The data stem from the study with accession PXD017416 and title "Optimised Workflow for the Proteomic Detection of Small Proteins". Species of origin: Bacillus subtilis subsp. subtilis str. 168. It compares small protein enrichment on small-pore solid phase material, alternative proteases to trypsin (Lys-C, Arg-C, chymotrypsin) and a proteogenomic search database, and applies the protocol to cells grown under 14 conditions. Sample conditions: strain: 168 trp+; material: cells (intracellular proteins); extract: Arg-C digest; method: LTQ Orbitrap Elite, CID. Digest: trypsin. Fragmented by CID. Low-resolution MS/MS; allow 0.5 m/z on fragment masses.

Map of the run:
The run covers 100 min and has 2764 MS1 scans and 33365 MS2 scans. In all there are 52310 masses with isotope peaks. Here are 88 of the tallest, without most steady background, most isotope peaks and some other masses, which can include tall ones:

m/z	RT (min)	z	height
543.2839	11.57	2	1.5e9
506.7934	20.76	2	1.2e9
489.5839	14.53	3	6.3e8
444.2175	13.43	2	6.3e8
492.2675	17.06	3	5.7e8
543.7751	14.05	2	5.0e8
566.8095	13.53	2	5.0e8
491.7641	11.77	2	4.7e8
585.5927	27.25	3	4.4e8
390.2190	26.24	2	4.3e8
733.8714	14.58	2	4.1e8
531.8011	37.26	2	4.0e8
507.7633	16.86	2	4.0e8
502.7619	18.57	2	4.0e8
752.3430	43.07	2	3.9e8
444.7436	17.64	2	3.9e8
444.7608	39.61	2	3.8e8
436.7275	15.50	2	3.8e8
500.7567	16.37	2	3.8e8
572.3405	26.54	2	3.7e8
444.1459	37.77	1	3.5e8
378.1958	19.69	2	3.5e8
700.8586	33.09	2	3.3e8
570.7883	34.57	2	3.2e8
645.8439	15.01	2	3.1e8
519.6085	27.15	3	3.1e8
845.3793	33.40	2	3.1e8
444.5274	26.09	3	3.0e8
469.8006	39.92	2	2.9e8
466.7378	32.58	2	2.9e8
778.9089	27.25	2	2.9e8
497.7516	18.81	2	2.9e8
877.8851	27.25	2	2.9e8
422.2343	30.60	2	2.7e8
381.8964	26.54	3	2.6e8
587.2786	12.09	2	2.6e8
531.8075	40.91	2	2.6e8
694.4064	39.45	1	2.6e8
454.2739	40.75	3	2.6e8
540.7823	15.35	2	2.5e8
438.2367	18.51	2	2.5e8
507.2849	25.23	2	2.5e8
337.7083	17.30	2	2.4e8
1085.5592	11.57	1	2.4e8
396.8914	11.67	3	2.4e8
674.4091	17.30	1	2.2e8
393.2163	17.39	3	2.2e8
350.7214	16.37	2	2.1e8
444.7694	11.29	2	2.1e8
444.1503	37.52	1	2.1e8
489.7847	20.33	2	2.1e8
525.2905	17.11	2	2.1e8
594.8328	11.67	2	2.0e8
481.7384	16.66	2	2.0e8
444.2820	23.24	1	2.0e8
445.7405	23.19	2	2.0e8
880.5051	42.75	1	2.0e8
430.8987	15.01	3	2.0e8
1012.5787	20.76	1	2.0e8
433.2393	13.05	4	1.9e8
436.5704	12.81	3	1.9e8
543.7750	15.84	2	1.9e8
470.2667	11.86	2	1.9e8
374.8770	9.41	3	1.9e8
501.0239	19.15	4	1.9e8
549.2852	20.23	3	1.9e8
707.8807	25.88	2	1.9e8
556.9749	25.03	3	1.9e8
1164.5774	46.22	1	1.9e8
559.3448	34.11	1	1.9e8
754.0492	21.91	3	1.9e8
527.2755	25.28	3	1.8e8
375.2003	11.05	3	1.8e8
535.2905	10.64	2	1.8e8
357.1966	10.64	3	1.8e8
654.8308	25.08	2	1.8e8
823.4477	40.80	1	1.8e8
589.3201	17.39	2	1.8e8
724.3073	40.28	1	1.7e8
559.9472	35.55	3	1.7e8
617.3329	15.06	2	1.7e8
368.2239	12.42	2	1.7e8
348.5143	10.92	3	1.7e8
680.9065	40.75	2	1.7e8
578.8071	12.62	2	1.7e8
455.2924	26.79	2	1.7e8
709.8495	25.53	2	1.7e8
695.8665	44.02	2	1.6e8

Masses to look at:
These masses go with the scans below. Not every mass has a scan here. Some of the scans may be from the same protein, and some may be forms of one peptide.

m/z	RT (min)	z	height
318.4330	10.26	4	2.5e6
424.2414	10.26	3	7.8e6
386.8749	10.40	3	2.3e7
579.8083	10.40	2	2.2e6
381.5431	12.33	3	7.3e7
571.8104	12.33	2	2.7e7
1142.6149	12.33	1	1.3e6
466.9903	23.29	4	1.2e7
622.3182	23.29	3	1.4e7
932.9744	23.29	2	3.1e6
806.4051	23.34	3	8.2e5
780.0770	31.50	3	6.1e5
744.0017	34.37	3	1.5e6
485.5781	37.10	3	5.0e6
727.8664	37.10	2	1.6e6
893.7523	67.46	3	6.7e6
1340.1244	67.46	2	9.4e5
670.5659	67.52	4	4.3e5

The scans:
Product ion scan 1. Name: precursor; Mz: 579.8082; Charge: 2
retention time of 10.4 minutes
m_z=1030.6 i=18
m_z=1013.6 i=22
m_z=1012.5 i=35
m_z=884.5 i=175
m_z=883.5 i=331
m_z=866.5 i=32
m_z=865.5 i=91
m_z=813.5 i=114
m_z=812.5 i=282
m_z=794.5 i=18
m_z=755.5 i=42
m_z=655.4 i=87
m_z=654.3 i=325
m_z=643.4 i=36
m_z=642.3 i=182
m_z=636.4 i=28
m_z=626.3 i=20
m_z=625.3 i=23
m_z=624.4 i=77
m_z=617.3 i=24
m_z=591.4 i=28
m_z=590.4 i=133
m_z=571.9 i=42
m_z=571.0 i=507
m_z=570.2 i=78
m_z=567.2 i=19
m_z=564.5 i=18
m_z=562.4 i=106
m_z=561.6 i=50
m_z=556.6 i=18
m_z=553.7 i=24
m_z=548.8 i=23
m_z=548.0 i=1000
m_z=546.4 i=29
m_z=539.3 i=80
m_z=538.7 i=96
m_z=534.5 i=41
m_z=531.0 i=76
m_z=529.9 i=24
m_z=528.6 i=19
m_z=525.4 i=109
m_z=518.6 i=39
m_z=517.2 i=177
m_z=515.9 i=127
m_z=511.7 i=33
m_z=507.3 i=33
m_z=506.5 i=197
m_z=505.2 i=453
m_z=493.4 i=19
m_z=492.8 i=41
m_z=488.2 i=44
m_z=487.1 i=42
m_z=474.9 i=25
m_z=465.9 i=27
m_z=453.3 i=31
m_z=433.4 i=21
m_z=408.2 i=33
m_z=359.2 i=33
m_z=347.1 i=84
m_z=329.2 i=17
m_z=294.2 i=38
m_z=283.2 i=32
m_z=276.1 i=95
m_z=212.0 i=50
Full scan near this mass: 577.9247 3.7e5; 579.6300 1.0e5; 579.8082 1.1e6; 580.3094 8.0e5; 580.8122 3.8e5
Fragment annotation: 571.0 = prec-H2O^2+, 505.2 = y4, 883.5 = y8, 654.3 = b6, 812.5 = y7, 642.3 = y5, 517.2 = b5, 884.5 = y8 isotope, 813.5 = y7 isotope, 276.1 = b2, 865.5 = b8, 655.4 = b6 isotope, 347.1 = b3, 488.2 = y4-NH3, 755.5 = y6, 294.2 = y2, 643.4 = y5 isotope, 1012.5 = b9, 408.2 = y3, 636.4 = b6-H2O, 1013.6 = b9 isotope, 329.2 = b3-H2O
Interpretation: M[Oxidation]KAGIHPNFK
Estimated probability: 99%
Alternative assignments: none
From: Large ribosomal subunit protein bL31 (rpmE, Q03223)

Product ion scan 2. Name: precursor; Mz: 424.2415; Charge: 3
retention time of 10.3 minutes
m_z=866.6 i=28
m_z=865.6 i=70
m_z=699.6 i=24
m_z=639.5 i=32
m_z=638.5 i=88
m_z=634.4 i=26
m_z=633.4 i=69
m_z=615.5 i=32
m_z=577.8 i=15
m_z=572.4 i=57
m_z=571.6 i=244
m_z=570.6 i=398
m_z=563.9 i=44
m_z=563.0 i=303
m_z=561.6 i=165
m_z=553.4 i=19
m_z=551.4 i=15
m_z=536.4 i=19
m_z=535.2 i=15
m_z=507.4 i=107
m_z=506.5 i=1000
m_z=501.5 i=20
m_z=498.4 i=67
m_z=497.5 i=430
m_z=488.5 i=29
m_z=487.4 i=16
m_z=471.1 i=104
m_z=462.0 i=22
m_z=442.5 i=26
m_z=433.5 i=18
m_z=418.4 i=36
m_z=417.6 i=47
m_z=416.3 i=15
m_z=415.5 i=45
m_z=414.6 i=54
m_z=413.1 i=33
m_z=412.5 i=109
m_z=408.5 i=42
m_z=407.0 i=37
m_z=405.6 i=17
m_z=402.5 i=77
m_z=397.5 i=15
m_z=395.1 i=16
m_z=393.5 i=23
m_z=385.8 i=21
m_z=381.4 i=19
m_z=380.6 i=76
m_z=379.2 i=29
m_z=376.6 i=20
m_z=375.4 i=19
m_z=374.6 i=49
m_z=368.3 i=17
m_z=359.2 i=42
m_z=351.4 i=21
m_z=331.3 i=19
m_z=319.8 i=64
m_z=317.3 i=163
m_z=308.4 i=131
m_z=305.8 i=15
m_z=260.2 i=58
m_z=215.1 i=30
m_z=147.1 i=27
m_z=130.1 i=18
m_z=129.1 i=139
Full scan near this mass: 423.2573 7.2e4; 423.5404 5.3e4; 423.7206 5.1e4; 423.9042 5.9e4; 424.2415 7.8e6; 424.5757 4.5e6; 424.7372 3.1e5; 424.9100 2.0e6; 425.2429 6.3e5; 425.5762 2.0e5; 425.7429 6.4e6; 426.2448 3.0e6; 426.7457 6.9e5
Fragment annotation: 506.5 = y9^2+, 570.6 = y10^2+, 563.0 = b10^2+, 317.3 = y5^2+, 129.1 = y1-H2O, 471.1 = y8^2+, 638.5 = b6, 633.4 = y5, 319.8 = b6^2+, 260.2 = b2, 639.5 = b6 isotope, 147.1 = y1, 442.5 = y7^2+, 634.4 = y5 isotope, 385.8 = y6^2+
Interpretation: MKAGIHPNFKK
Estimated probability: 99%
Alternative assignments: none
From: Large ribosomal subunit protein bL31 (rpmE, Q03223)

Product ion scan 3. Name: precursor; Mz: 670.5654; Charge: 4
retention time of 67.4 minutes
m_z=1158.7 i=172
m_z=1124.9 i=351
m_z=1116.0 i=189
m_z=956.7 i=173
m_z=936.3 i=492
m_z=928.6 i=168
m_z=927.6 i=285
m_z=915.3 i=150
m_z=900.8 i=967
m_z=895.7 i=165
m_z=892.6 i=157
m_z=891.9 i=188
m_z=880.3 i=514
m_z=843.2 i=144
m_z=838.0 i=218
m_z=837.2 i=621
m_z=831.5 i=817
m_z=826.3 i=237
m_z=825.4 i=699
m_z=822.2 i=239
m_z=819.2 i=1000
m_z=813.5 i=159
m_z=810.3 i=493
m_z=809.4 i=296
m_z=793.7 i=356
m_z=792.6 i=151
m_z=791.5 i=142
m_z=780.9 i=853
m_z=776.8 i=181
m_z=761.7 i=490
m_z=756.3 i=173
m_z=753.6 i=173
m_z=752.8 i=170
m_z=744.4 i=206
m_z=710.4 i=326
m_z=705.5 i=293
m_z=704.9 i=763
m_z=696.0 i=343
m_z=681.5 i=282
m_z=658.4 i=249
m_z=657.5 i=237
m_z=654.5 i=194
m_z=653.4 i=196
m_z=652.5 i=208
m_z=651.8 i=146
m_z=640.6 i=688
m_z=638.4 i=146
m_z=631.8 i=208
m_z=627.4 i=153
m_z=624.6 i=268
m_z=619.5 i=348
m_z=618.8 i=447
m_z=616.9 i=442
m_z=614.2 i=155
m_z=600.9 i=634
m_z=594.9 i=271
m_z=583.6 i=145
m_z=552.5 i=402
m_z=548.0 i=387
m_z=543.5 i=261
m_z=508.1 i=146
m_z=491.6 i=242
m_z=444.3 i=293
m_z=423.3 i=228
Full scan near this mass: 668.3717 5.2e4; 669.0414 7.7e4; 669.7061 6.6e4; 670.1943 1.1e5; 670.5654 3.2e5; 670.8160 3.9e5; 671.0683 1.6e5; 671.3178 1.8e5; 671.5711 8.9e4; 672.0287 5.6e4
Fragment annotation: 819.2 = y14^2+, 900.8 = y15^2+, 704.9 = y12^2+, 825.4 = y7, 640.6 = y11^2+, 600.9 = y15^3+, 837.2 = y21^3+, 880.3 = b8, 936.3 = y16^2+, 761.7 = y13^2+, 552.5 = y4, 548.0 = y9^2+, 793.7 = b14^2+, 1124.9 = y19^2+, 696.0 = y18^3+ or y12-H2O^2+, 710.4 = b6, 809.4 = b7, 681.5 = y5, 826.3 = y7 isotope, 423.3 = y3, 956.7 = b17^2+, 1158.7 = b10, 627.4 = b11-H2O^2+, 583.6 = y10^2+
Interpretation: AVNFYDVAYDLENALRGSEEFTR
Estimated probability: 99%
Alternative assignments: none
From: UPF0342 protein YheA (yheA, O07542)

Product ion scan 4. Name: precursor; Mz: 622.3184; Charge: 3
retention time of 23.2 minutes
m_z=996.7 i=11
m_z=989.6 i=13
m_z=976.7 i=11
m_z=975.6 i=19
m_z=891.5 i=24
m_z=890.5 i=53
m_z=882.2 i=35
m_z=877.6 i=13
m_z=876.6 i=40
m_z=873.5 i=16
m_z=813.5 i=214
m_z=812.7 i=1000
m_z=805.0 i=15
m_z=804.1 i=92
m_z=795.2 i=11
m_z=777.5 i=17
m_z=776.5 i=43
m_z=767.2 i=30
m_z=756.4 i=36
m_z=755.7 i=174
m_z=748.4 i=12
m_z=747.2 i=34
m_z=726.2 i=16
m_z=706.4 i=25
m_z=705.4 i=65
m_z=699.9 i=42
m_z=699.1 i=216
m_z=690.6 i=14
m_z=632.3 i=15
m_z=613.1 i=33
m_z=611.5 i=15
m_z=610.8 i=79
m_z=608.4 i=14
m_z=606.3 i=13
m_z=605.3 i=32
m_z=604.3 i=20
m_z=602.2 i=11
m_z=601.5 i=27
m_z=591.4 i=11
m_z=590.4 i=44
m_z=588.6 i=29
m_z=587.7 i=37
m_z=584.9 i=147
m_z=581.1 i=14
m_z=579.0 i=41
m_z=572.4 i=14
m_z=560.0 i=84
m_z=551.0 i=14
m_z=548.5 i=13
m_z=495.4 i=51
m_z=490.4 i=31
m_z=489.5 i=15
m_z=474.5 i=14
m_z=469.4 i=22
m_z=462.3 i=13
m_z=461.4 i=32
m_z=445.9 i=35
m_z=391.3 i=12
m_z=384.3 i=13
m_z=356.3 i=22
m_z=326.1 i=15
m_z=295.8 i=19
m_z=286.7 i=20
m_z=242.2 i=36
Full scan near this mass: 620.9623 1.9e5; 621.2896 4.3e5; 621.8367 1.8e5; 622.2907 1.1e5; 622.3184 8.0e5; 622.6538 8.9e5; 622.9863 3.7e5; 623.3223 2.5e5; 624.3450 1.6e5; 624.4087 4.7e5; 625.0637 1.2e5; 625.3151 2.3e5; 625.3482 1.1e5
Fragment annotation: 812.7 = y14^2+, 699.1 = y12^2+, 755.7 = y13^2+, 584.9 = y15^3+, 560.0 = y10^2+, 705.4 = y6, 890.5 = y8, 495.4 = y9^2+, 590.4 = y5, 776.5 = y7, 242.2 = b2, 445.9 = y8^2+, 461.4 = y4, 706.4 = y6 isotope, 891.5 = y8 isotope, 469.4 = b4, 777.5 = y7 isotope, 462.3 = y4 isotope, 591.4 = y5 isotope
Interpretation: LKNLYDEVNADESAKR
Estimated probability: 99%
Alternative assignments: none
From: UPF0342 protein YheA (yheA, O07542)

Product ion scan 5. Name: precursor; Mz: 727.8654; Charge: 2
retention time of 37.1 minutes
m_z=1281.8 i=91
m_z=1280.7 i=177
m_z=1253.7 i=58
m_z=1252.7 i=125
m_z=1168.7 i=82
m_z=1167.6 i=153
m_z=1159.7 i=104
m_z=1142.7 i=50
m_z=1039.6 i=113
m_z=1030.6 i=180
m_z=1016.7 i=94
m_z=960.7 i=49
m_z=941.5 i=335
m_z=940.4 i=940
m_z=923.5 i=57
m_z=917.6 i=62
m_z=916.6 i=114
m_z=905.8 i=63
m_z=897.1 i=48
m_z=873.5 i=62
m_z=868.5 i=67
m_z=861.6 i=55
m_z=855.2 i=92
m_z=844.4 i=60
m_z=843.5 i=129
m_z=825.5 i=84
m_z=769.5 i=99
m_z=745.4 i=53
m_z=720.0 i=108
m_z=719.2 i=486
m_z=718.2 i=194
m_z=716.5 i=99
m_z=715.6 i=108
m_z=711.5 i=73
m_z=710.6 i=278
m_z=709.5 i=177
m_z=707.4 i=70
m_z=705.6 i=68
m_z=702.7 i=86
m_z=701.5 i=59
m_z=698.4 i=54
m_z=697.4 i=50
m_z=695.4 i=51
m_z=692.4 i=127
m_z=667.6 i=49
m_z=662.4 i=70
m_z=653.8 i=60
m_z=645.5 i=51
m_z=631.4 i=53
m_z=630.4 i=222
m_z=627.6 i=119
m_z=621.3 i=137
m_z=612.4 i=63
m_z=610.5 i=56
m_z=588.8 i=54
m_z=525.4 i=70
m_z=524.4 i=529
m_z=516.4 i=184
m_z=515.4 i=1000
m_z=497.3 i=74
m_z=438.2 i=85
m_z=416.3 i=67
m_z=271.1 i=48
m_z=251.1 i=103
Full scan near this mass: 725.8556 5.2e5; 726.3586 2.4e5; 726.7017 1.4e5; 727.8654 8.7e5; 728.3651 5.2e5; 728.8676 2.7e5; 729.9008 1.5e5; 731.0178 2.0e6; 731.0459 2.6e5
Fragment annotation: 515.4 = y4, 940.4 = b7, 524.4 = y8^2+, 719.2 = prec-H2O^2+, 941.5 = b7 isotope, 630.4 = y5, 516.4 = y4 isotope, 1030.6 = y8-NH3, 1280.7 = b10, 1167.6 = b9, 916.6 = y7-NH3, 1039.6 = b8, 1159.7 = y9-NH3, 251.1 = a2, 769.5 = y6-NH3, 1281.8 = b10 isotope, 825.5 = b6, 1168.7 = b9 isotope, 497.3 = y4-H2O, 662.4 = y10^2+, 416.3 = y3, 612.4 = y5-H2O, 917.6 = y7-NH3 isotope, 923.5 = b7-NH3, 588.8 = y9^2+, 631.4 = y5 isotope, 271.1 = y2-NH3
Interpretation: MFENFRDVQLR
Estimated probability: 99%
Alternative assignments: none
From: UPF0342 protein YheA (yheA, O07542)

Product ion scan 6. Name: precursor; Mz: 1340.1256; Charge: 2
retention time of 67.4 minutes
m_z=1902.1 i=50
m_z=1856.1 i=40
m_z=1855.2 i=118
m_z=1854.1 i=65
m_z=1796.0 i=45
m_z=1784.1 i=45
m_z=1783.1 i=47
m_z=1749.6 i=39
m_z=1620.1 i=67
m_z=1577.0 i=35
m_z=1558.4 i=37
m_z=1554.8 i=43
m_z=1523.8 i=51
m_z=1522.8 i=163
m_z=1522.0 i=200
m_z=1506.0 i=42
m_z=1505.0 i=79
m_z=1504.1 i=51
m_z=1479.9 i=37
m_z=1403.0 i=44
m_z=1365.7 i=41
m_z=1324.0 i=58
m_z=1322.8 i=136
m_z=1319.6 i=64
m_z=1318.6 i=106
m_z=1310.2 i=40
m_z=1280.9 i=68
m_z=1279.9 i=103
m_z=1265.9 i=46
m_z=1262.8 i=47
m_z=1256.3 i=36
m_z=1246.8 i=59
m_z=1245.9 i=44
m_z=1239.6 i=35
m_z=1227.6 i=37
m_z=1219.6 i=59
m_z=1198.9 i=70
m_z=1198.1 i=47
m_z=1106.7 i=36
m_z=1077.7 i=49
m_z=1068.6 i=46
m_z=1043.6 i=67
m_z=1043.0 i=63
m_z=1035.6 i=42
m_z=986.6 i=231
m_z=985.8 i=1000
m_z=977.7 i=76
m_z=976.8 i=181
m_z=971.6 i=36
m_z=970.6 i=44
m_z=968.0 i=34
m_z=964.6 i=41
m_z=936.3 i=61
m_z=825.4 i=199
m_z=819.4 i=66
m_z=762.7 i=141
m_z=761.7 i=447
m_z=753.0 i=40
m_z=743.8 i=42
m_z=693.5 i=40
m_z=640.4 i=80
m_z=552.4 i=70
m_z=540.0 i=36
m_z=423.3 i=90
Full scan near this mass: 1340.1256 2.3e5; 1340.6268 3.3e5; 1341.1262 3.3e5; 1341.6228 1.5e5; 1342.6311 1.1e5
The same neutral mass as scan 3, at another charge and at about the same time. The peaks in common include scan 3's y3, y4, y7, y11^2+, y13^2+ and y16^2+.
Fragment annotation: 985.8 = y17^2+, 761.7 = y13^2+, 1522.0 = y13, 825.4 = y7, 976.8 = y17-H2O^2+, 1522.8 = y13 isotope, 1855.2 = b16, 1279.9 = y11, 423.3 = y3, 640.4 = y11^2+, 1505.0 = y13-NH3, 552.4 = y4, 1280.9 = y11 isotope, 1043.6 = b9, 1854.1 = y16-NH3, 936.3 = y16^2+, 1077.7 = y9-NH3, 1262.8 = y11-NH3, 1783.1 = y15-NH3, 1784.1 = y15-NH3 isotope, 1506.0 = y13-NH3 isotope, 964.6 = y8-NH3, 693.5 = b6-NH3, 1856.1 = b16 isotope
Interpretation: AVNFYDVAYDLENALRGSEEFTR
Estimated probability: 90%
Alternative assignments: none
From: UPF0342 protein YheA (yheA, O07542)

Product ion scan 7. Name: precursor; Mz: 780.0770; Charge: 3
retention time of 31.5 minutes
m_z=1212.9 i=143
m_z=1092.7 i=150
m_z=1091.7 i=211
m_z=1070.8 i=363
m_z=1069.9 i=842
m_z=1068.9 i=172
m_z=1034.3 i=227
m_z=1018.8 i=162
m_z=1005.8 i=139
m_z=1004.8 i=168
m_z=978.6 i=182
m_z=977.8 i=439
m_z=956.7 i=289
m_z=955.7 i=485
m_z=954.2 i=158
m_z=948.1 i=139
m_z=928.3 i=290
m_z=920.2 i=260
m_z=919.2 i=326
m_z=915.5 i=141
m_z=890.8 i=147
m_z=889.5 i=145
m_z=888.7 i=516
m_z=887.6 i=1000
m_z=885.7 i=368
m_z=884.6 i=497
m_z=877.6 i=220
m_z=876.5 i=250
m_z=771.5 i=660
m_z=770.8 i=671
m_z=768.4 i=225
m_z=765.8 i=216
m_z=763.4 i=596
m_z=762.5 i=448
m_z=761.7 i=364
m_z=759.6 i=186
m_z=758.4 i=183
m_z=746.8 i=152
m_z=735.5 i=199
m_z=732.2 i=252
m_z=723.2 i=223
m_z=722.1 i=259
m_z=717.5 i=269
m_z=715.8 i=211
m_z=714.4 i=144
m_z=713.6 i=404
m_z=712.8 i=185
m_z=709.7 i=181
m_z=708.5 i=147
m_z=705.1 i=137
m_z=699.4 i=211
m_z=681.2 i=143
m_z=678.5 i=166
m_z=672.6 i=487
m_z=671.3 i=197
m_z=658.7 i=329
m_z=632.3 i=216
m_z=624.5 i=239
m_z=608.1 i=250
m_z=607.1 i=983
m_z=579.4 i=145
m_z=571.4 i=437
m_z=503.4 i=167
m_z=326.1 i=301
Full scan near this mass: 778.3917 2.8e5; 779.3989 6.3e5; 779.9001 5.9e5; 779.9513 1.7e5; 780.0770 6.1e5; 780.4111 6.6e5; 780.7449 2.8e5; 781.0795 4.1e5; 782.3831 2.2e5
Fragment annotation: 1069.9 = y18^2+, 763.4 = y6, 977.8 = y16^2+, 713.6 = y18^3+, 928.3 = y15^2+, 732.2 = b13^2+, 876.5 = y7, 624.5 = b11^2+, 1034.3 = y17^2+, 632.3 = y5, 1091.7 = y9, 503.4 = y4, 1018.8 = b18^2+, 954.2 = b17^2+, 1092.7 = y9 isotope
Interpretation: TVALVQQHEKISQLMEAEQR
Estimated probability: 99%
Alternative assignments: none
From: UPF0342 protein YheA (yheA, O07542)

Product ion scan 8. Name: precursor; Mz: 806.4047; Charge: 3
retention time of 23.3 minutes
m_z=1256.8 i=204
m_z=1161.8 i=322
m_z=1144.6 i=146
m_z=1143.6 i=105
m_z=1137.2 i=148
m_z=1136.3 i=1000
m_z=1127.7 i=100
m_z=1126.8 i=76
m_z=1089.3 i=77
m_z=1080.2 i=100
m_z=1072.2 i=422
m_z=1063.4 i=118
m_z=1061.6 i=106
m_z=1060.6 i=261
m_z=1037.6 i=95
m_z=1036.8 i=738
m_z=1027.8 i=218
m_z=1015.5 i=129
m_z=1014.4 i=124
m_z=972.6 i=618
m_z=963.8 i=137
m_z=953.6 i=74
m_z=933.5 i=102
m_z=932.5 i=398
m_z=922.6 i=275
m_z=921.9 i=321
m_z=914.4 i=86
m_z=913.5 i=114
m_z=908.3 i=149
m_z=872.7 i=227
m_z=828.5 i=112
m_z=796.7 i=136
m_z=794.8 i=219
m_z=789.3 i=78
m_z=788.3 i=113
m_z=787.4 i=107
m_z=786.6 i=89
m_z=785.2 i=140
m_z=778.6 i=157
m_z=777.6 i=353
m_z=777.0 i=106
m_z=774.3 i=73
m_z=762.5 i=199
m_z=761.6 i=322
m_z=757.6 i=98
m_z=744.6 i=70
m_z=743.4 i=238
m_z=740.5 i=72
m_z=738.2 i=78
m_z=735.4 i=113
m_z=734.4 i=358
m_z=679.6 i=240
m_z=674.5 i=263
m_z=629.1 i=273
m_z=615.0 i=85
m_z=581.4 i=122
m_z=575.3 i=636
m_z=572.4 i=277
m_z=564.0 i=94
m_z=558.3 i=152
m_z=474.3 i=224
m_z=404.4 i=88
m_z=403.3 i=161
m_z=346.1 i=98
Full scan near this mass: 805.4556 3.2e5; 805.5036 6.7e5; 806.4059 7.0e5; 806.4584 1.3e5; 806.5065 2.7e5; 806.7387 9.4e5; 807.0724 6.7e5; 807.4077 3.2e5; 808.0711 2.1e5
Fragment annotation: 1136.3 = b20^2+, 1036.8 = b18^2+, 575.3 = y5, 972.6 = b17^2+, 1072.2 = b19^2+, 932.5 = y8, 734.4 = b13-H2O^2+, 1161.8 = y10, 921.9 = b16^2+, 572.4 = b10^2+ or y10-H2O^2+, 629.1 = b11^2+ or y11-H2O^2+, 674.5 = y6, 1060.6 = y9, 679.6 = b12^2+, 743.4 = b13^2+, 872.7 = b15^2+, 474.3 = y4, 1256.8 = b11, 558.3 = y5-NH3, 1014.4 = b9, 581.4 = y10^2+, 828.5 = b7, 1061.6 = y9 isotope, 933.5 = y8 isotope, 346.1 = y3, 740.5 = b6-NH3
Interpretation: LQQKQMAGEEITQEEVTQAQK
Estimated probability: 99%
Alternative assignments: none
From: UPF0342 protein YheA (yheA, O07542)

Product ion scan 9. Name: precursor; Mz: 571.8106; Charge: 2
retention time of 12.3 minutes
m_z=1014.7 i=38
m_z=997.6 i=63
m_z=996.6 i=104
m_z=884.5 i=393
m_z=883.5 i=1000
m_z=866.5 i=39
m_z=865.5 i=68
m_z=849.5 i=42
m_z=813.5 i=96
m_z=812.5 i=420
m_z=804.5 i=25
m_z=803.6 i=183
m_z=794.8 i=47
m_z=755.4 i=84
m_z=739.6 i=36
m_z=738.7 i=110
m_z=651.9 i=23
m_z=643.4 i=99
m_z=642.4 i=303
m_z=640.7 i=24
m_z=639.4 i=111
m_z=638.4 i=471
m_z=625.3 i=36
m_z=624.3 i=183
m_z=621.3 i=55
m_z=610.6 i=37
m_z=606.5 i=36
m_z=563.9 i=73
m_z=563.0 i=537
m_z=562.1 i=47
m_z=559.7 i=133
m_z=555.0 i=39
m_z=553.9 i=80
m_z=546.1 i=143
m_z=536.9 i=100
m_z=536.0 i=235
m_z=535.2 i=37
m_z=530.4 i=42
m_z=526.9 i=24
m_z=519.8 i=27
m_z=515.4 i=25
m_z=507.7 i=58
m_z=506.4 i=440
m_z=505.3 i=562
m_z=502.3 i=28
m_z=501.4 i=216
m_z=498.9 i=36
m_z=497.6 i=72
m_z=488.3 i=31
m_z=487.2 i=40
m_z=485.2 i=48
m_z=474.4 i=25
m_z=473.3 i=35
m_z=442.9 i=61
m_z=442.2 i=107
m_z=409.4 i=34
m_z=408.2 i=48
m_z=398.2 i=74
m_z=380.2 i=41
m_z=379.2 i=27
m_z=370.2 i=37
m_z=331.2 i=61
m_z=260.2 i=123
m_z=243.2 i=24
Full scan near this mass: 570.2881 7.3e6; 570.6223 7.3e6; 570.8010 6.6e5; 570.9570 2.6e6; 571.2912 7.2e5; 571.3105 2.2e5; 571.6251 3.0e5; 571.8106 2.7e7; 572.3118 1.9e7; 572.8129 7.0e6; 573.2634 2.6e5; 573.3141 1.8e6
Compared with scan 1, the neutral mass is about 16.00 Da lighter. The peaks in common include scan 1's y3, y4, y5, y6, y7 and y8. Moved by the same mass: that scan's b2 to 260.2, b3 to 331.2, b5 to 501.4, b6 to 638.4, b8 to 849.5.
Fragment annotation: 883.5 = y8, 505.3 = y4, 563.0 = prec-H2O^2+, 638.4 = b6, 812.5 = y7, 884.5 = y8 isotope, 642.4 = y5, 501.4 = b5, 624.3 = y5-H2O, 260.2 = b2, 639.4 = b6 isotope, 442.2 = y8^2+, 996.6 = b9, 643.4 = y5 isotope, 813.5 = y7 isotope, 755.4 = y6, 865.5 = y8-H2O, 997.6 = b9 isotope, 331.2 = b3, 621.3 = b6-NH3, 408.2 = y3, 849.5 = b8, 487.2 = y4-H2O, 370.2 = b4-H2O, 473.3 = a5, 502.3 = b5 isotope, 243.2 = b2-NH3
Interpretation: MKAGIHPNFK
Estimated probability: 99%
Alternative assignments: none
From: Large ribosomal subunit protein bL31 (rpmE, Q03223)

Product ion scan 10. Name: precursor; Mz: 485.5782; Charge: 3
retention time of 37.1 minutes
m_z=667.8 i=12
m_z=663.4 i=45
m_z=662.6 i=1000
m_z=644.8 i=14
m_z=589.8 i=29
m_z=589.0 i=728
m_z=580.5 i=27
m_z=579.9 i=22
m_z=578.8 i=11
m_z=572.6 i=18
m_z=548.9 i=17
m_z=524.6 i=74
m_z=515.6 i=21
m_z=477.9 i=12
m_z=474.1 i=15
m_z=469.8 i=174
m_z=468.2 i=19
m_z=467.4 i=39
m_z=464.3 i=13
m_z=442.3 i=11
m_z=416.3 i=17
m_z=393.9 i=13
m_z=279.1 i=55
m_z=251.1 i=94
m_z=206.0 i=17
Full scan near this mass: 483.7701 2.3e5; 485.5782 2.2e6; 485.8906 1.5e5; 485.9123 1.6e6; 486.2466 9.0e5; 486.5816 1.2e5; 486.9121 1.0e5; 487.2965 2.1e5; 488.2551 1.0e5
The same neutral mass as scan 5, at another charge and at about the same time. Recurring here: scan 5's y8^2+, y9^2+ and y10^2+.
Fragment annotation: 662.6 = y10^2+, 589.0 = y9^2+, 251.1 = a2, 524.6 = y8^2+, 279.1 = b2, 467.4 = y7^2+, 579.9 = y9-H2O^2+
Interpretation: MFENFRDVQLR
Estimated probability: 99%
Alternative assignments: none
From: UPF0342 protein YheA (yheA, O07542)

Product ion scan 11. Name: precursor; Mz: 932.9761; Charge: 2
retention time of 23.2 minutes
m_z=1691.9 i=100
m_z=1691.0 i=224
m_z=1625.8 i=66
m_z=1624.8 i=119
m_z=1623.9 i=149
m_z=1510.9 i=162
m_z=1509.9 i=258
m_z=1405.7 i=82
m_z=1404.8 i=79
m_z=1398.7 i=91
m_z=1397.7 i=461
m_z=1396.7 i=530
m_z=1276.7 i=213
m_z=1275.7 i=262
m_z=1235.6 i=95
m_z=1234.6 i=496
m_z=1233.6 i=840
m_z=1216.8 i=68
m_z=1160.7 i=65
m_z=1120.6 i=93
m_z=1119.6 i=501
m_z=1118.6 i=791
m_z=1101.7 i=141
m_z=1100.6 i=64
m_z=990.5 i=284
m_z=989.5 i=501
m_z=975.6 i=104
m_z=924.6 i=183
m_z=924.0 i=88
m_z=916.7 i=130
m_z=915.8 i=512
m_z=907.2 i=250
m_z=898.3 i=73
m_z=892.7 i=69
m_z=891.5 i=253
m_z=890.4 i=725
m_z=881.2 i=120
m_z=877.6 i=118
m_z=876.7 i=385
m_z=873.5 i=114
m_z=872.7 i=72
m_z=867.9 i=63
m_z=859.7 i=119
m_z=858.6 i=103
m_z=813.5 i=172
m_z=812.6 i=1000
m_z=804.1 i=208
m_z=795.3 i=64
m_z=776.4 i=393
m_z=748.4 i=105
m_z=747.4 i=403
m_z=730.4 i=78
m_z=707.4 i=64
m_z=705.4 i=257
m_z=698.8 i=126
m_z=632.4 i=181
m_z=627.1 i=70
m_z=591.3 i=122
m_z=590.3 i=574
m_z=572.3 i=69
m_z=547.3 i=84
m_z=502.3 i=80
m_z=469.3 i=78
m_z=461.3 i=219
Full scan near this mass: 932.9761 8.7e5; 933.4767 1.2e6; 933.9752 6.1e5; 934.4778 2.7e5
Same neutral mass as scan 4, at another charge and at about the same time. The peaks in common include that scan's b4, y4, y5, y6, y7, y8 and y14^2+.
Fragment annotation: 812.6 = y14^2+, 1233.6 = y11, 1118.6 = y10, 890.4 = y8, 590.3 = y5, 1396.7 = y12, 989.5 = y9, 1119.6 = y10 isotope, 1234.6 = y11 isotope, 1397.7 = y12 isotope, 747.4 = b6, 776.4 = y7, 876.7 = y15^2+, 990.5 = y9 isotope, 1275.7 = b11, 1509.9 = y13, 705.4 = y6, 891.5 = y8 isotope, 1691.0 = b15, 461.3 = y4, 1276.7 = b11 isotope, 632.4 = b5, 1510.9 = y13 isotope, 1623.9 = y14, 1101.7 = y10-NH3, 591.3 = y5 isotope, 1624.8 = y14 isotope, 873.5 = y8-NH3, 748.4 = b6 isotope, 975.6 = b8, 858.6 = b7-H2O, 1691.9 = b15 isotope, 924.0 = prec-H2O^2+, 1405.7 = b12 isotope, 1404.8 = b12, 469.3 = b4, 730.4 = b6-NH3, 1160.7 = b10, 1100.6 = y10-H2O
Interpretation: LKNLYDEVNADESAKR
Estimated probability: 99%
Alternative assignments: none
From: UPF0342 protein YheA (yheA, O07542)

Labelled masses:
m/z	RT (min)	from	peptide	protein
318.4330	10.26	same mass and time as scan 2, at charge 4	MKAGIHPNFKK	rpmE
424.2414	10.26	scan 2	MKAGIHPNFKK	rpmE
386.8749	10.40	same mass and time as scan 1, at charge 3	M[Oxidation]KAGIHPNFK	rpmE
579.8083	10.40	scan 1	M[Oxidation]KAGIHPNFK	rpmE
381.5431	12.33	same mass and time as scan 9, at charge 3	MKAGIHPNFK	rpmE
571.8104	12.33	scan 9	MKAGIHPNFK	rpmE
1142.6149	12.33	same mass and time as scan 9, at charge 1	MKAGIHPNFK	rpmE
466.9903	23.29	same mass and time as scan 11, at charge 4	LKNLYDEVNADESAKR	yheA
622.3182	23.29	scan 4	LKNLYDEVNADESAKR	yheA
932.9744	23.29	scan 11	LKNLYDEVNADESAKR	yheA
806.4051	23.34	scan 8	LQQKQMAGEEITQEEVTQAQK	yheA
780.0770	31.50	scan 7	TVALVQQHEKISQLMEAEQR	yheA
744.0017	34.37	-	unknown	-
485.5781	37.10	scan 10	MFENFRDVQLR	yheA
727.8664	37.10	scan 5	MFENFRDVQLR	yheA
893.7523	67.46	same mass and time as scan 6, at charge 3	AVNFYDVAYDLENALRGSEEFTR	yheA
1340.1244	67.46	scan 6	AVNFYDVAYDLENALRGSEEFTR	yheA
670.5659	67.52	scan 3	AVNFYDVAYDLENALRGSEEFTR	yheA

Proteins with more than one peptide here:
- Scans 1, 2 and 9: 2 peptides of Large ribosomal subunit protein bL31 (rpmE, Q03223). These scans cover residues 1-11 of its 66 residues.
- Scans 3, 4, 5, 6, 7, 8, 10 and 11: 5 peptides of UPF0342 protein YheA (yheA, O07542). These scans cover residues 2-92 of its 117 residues.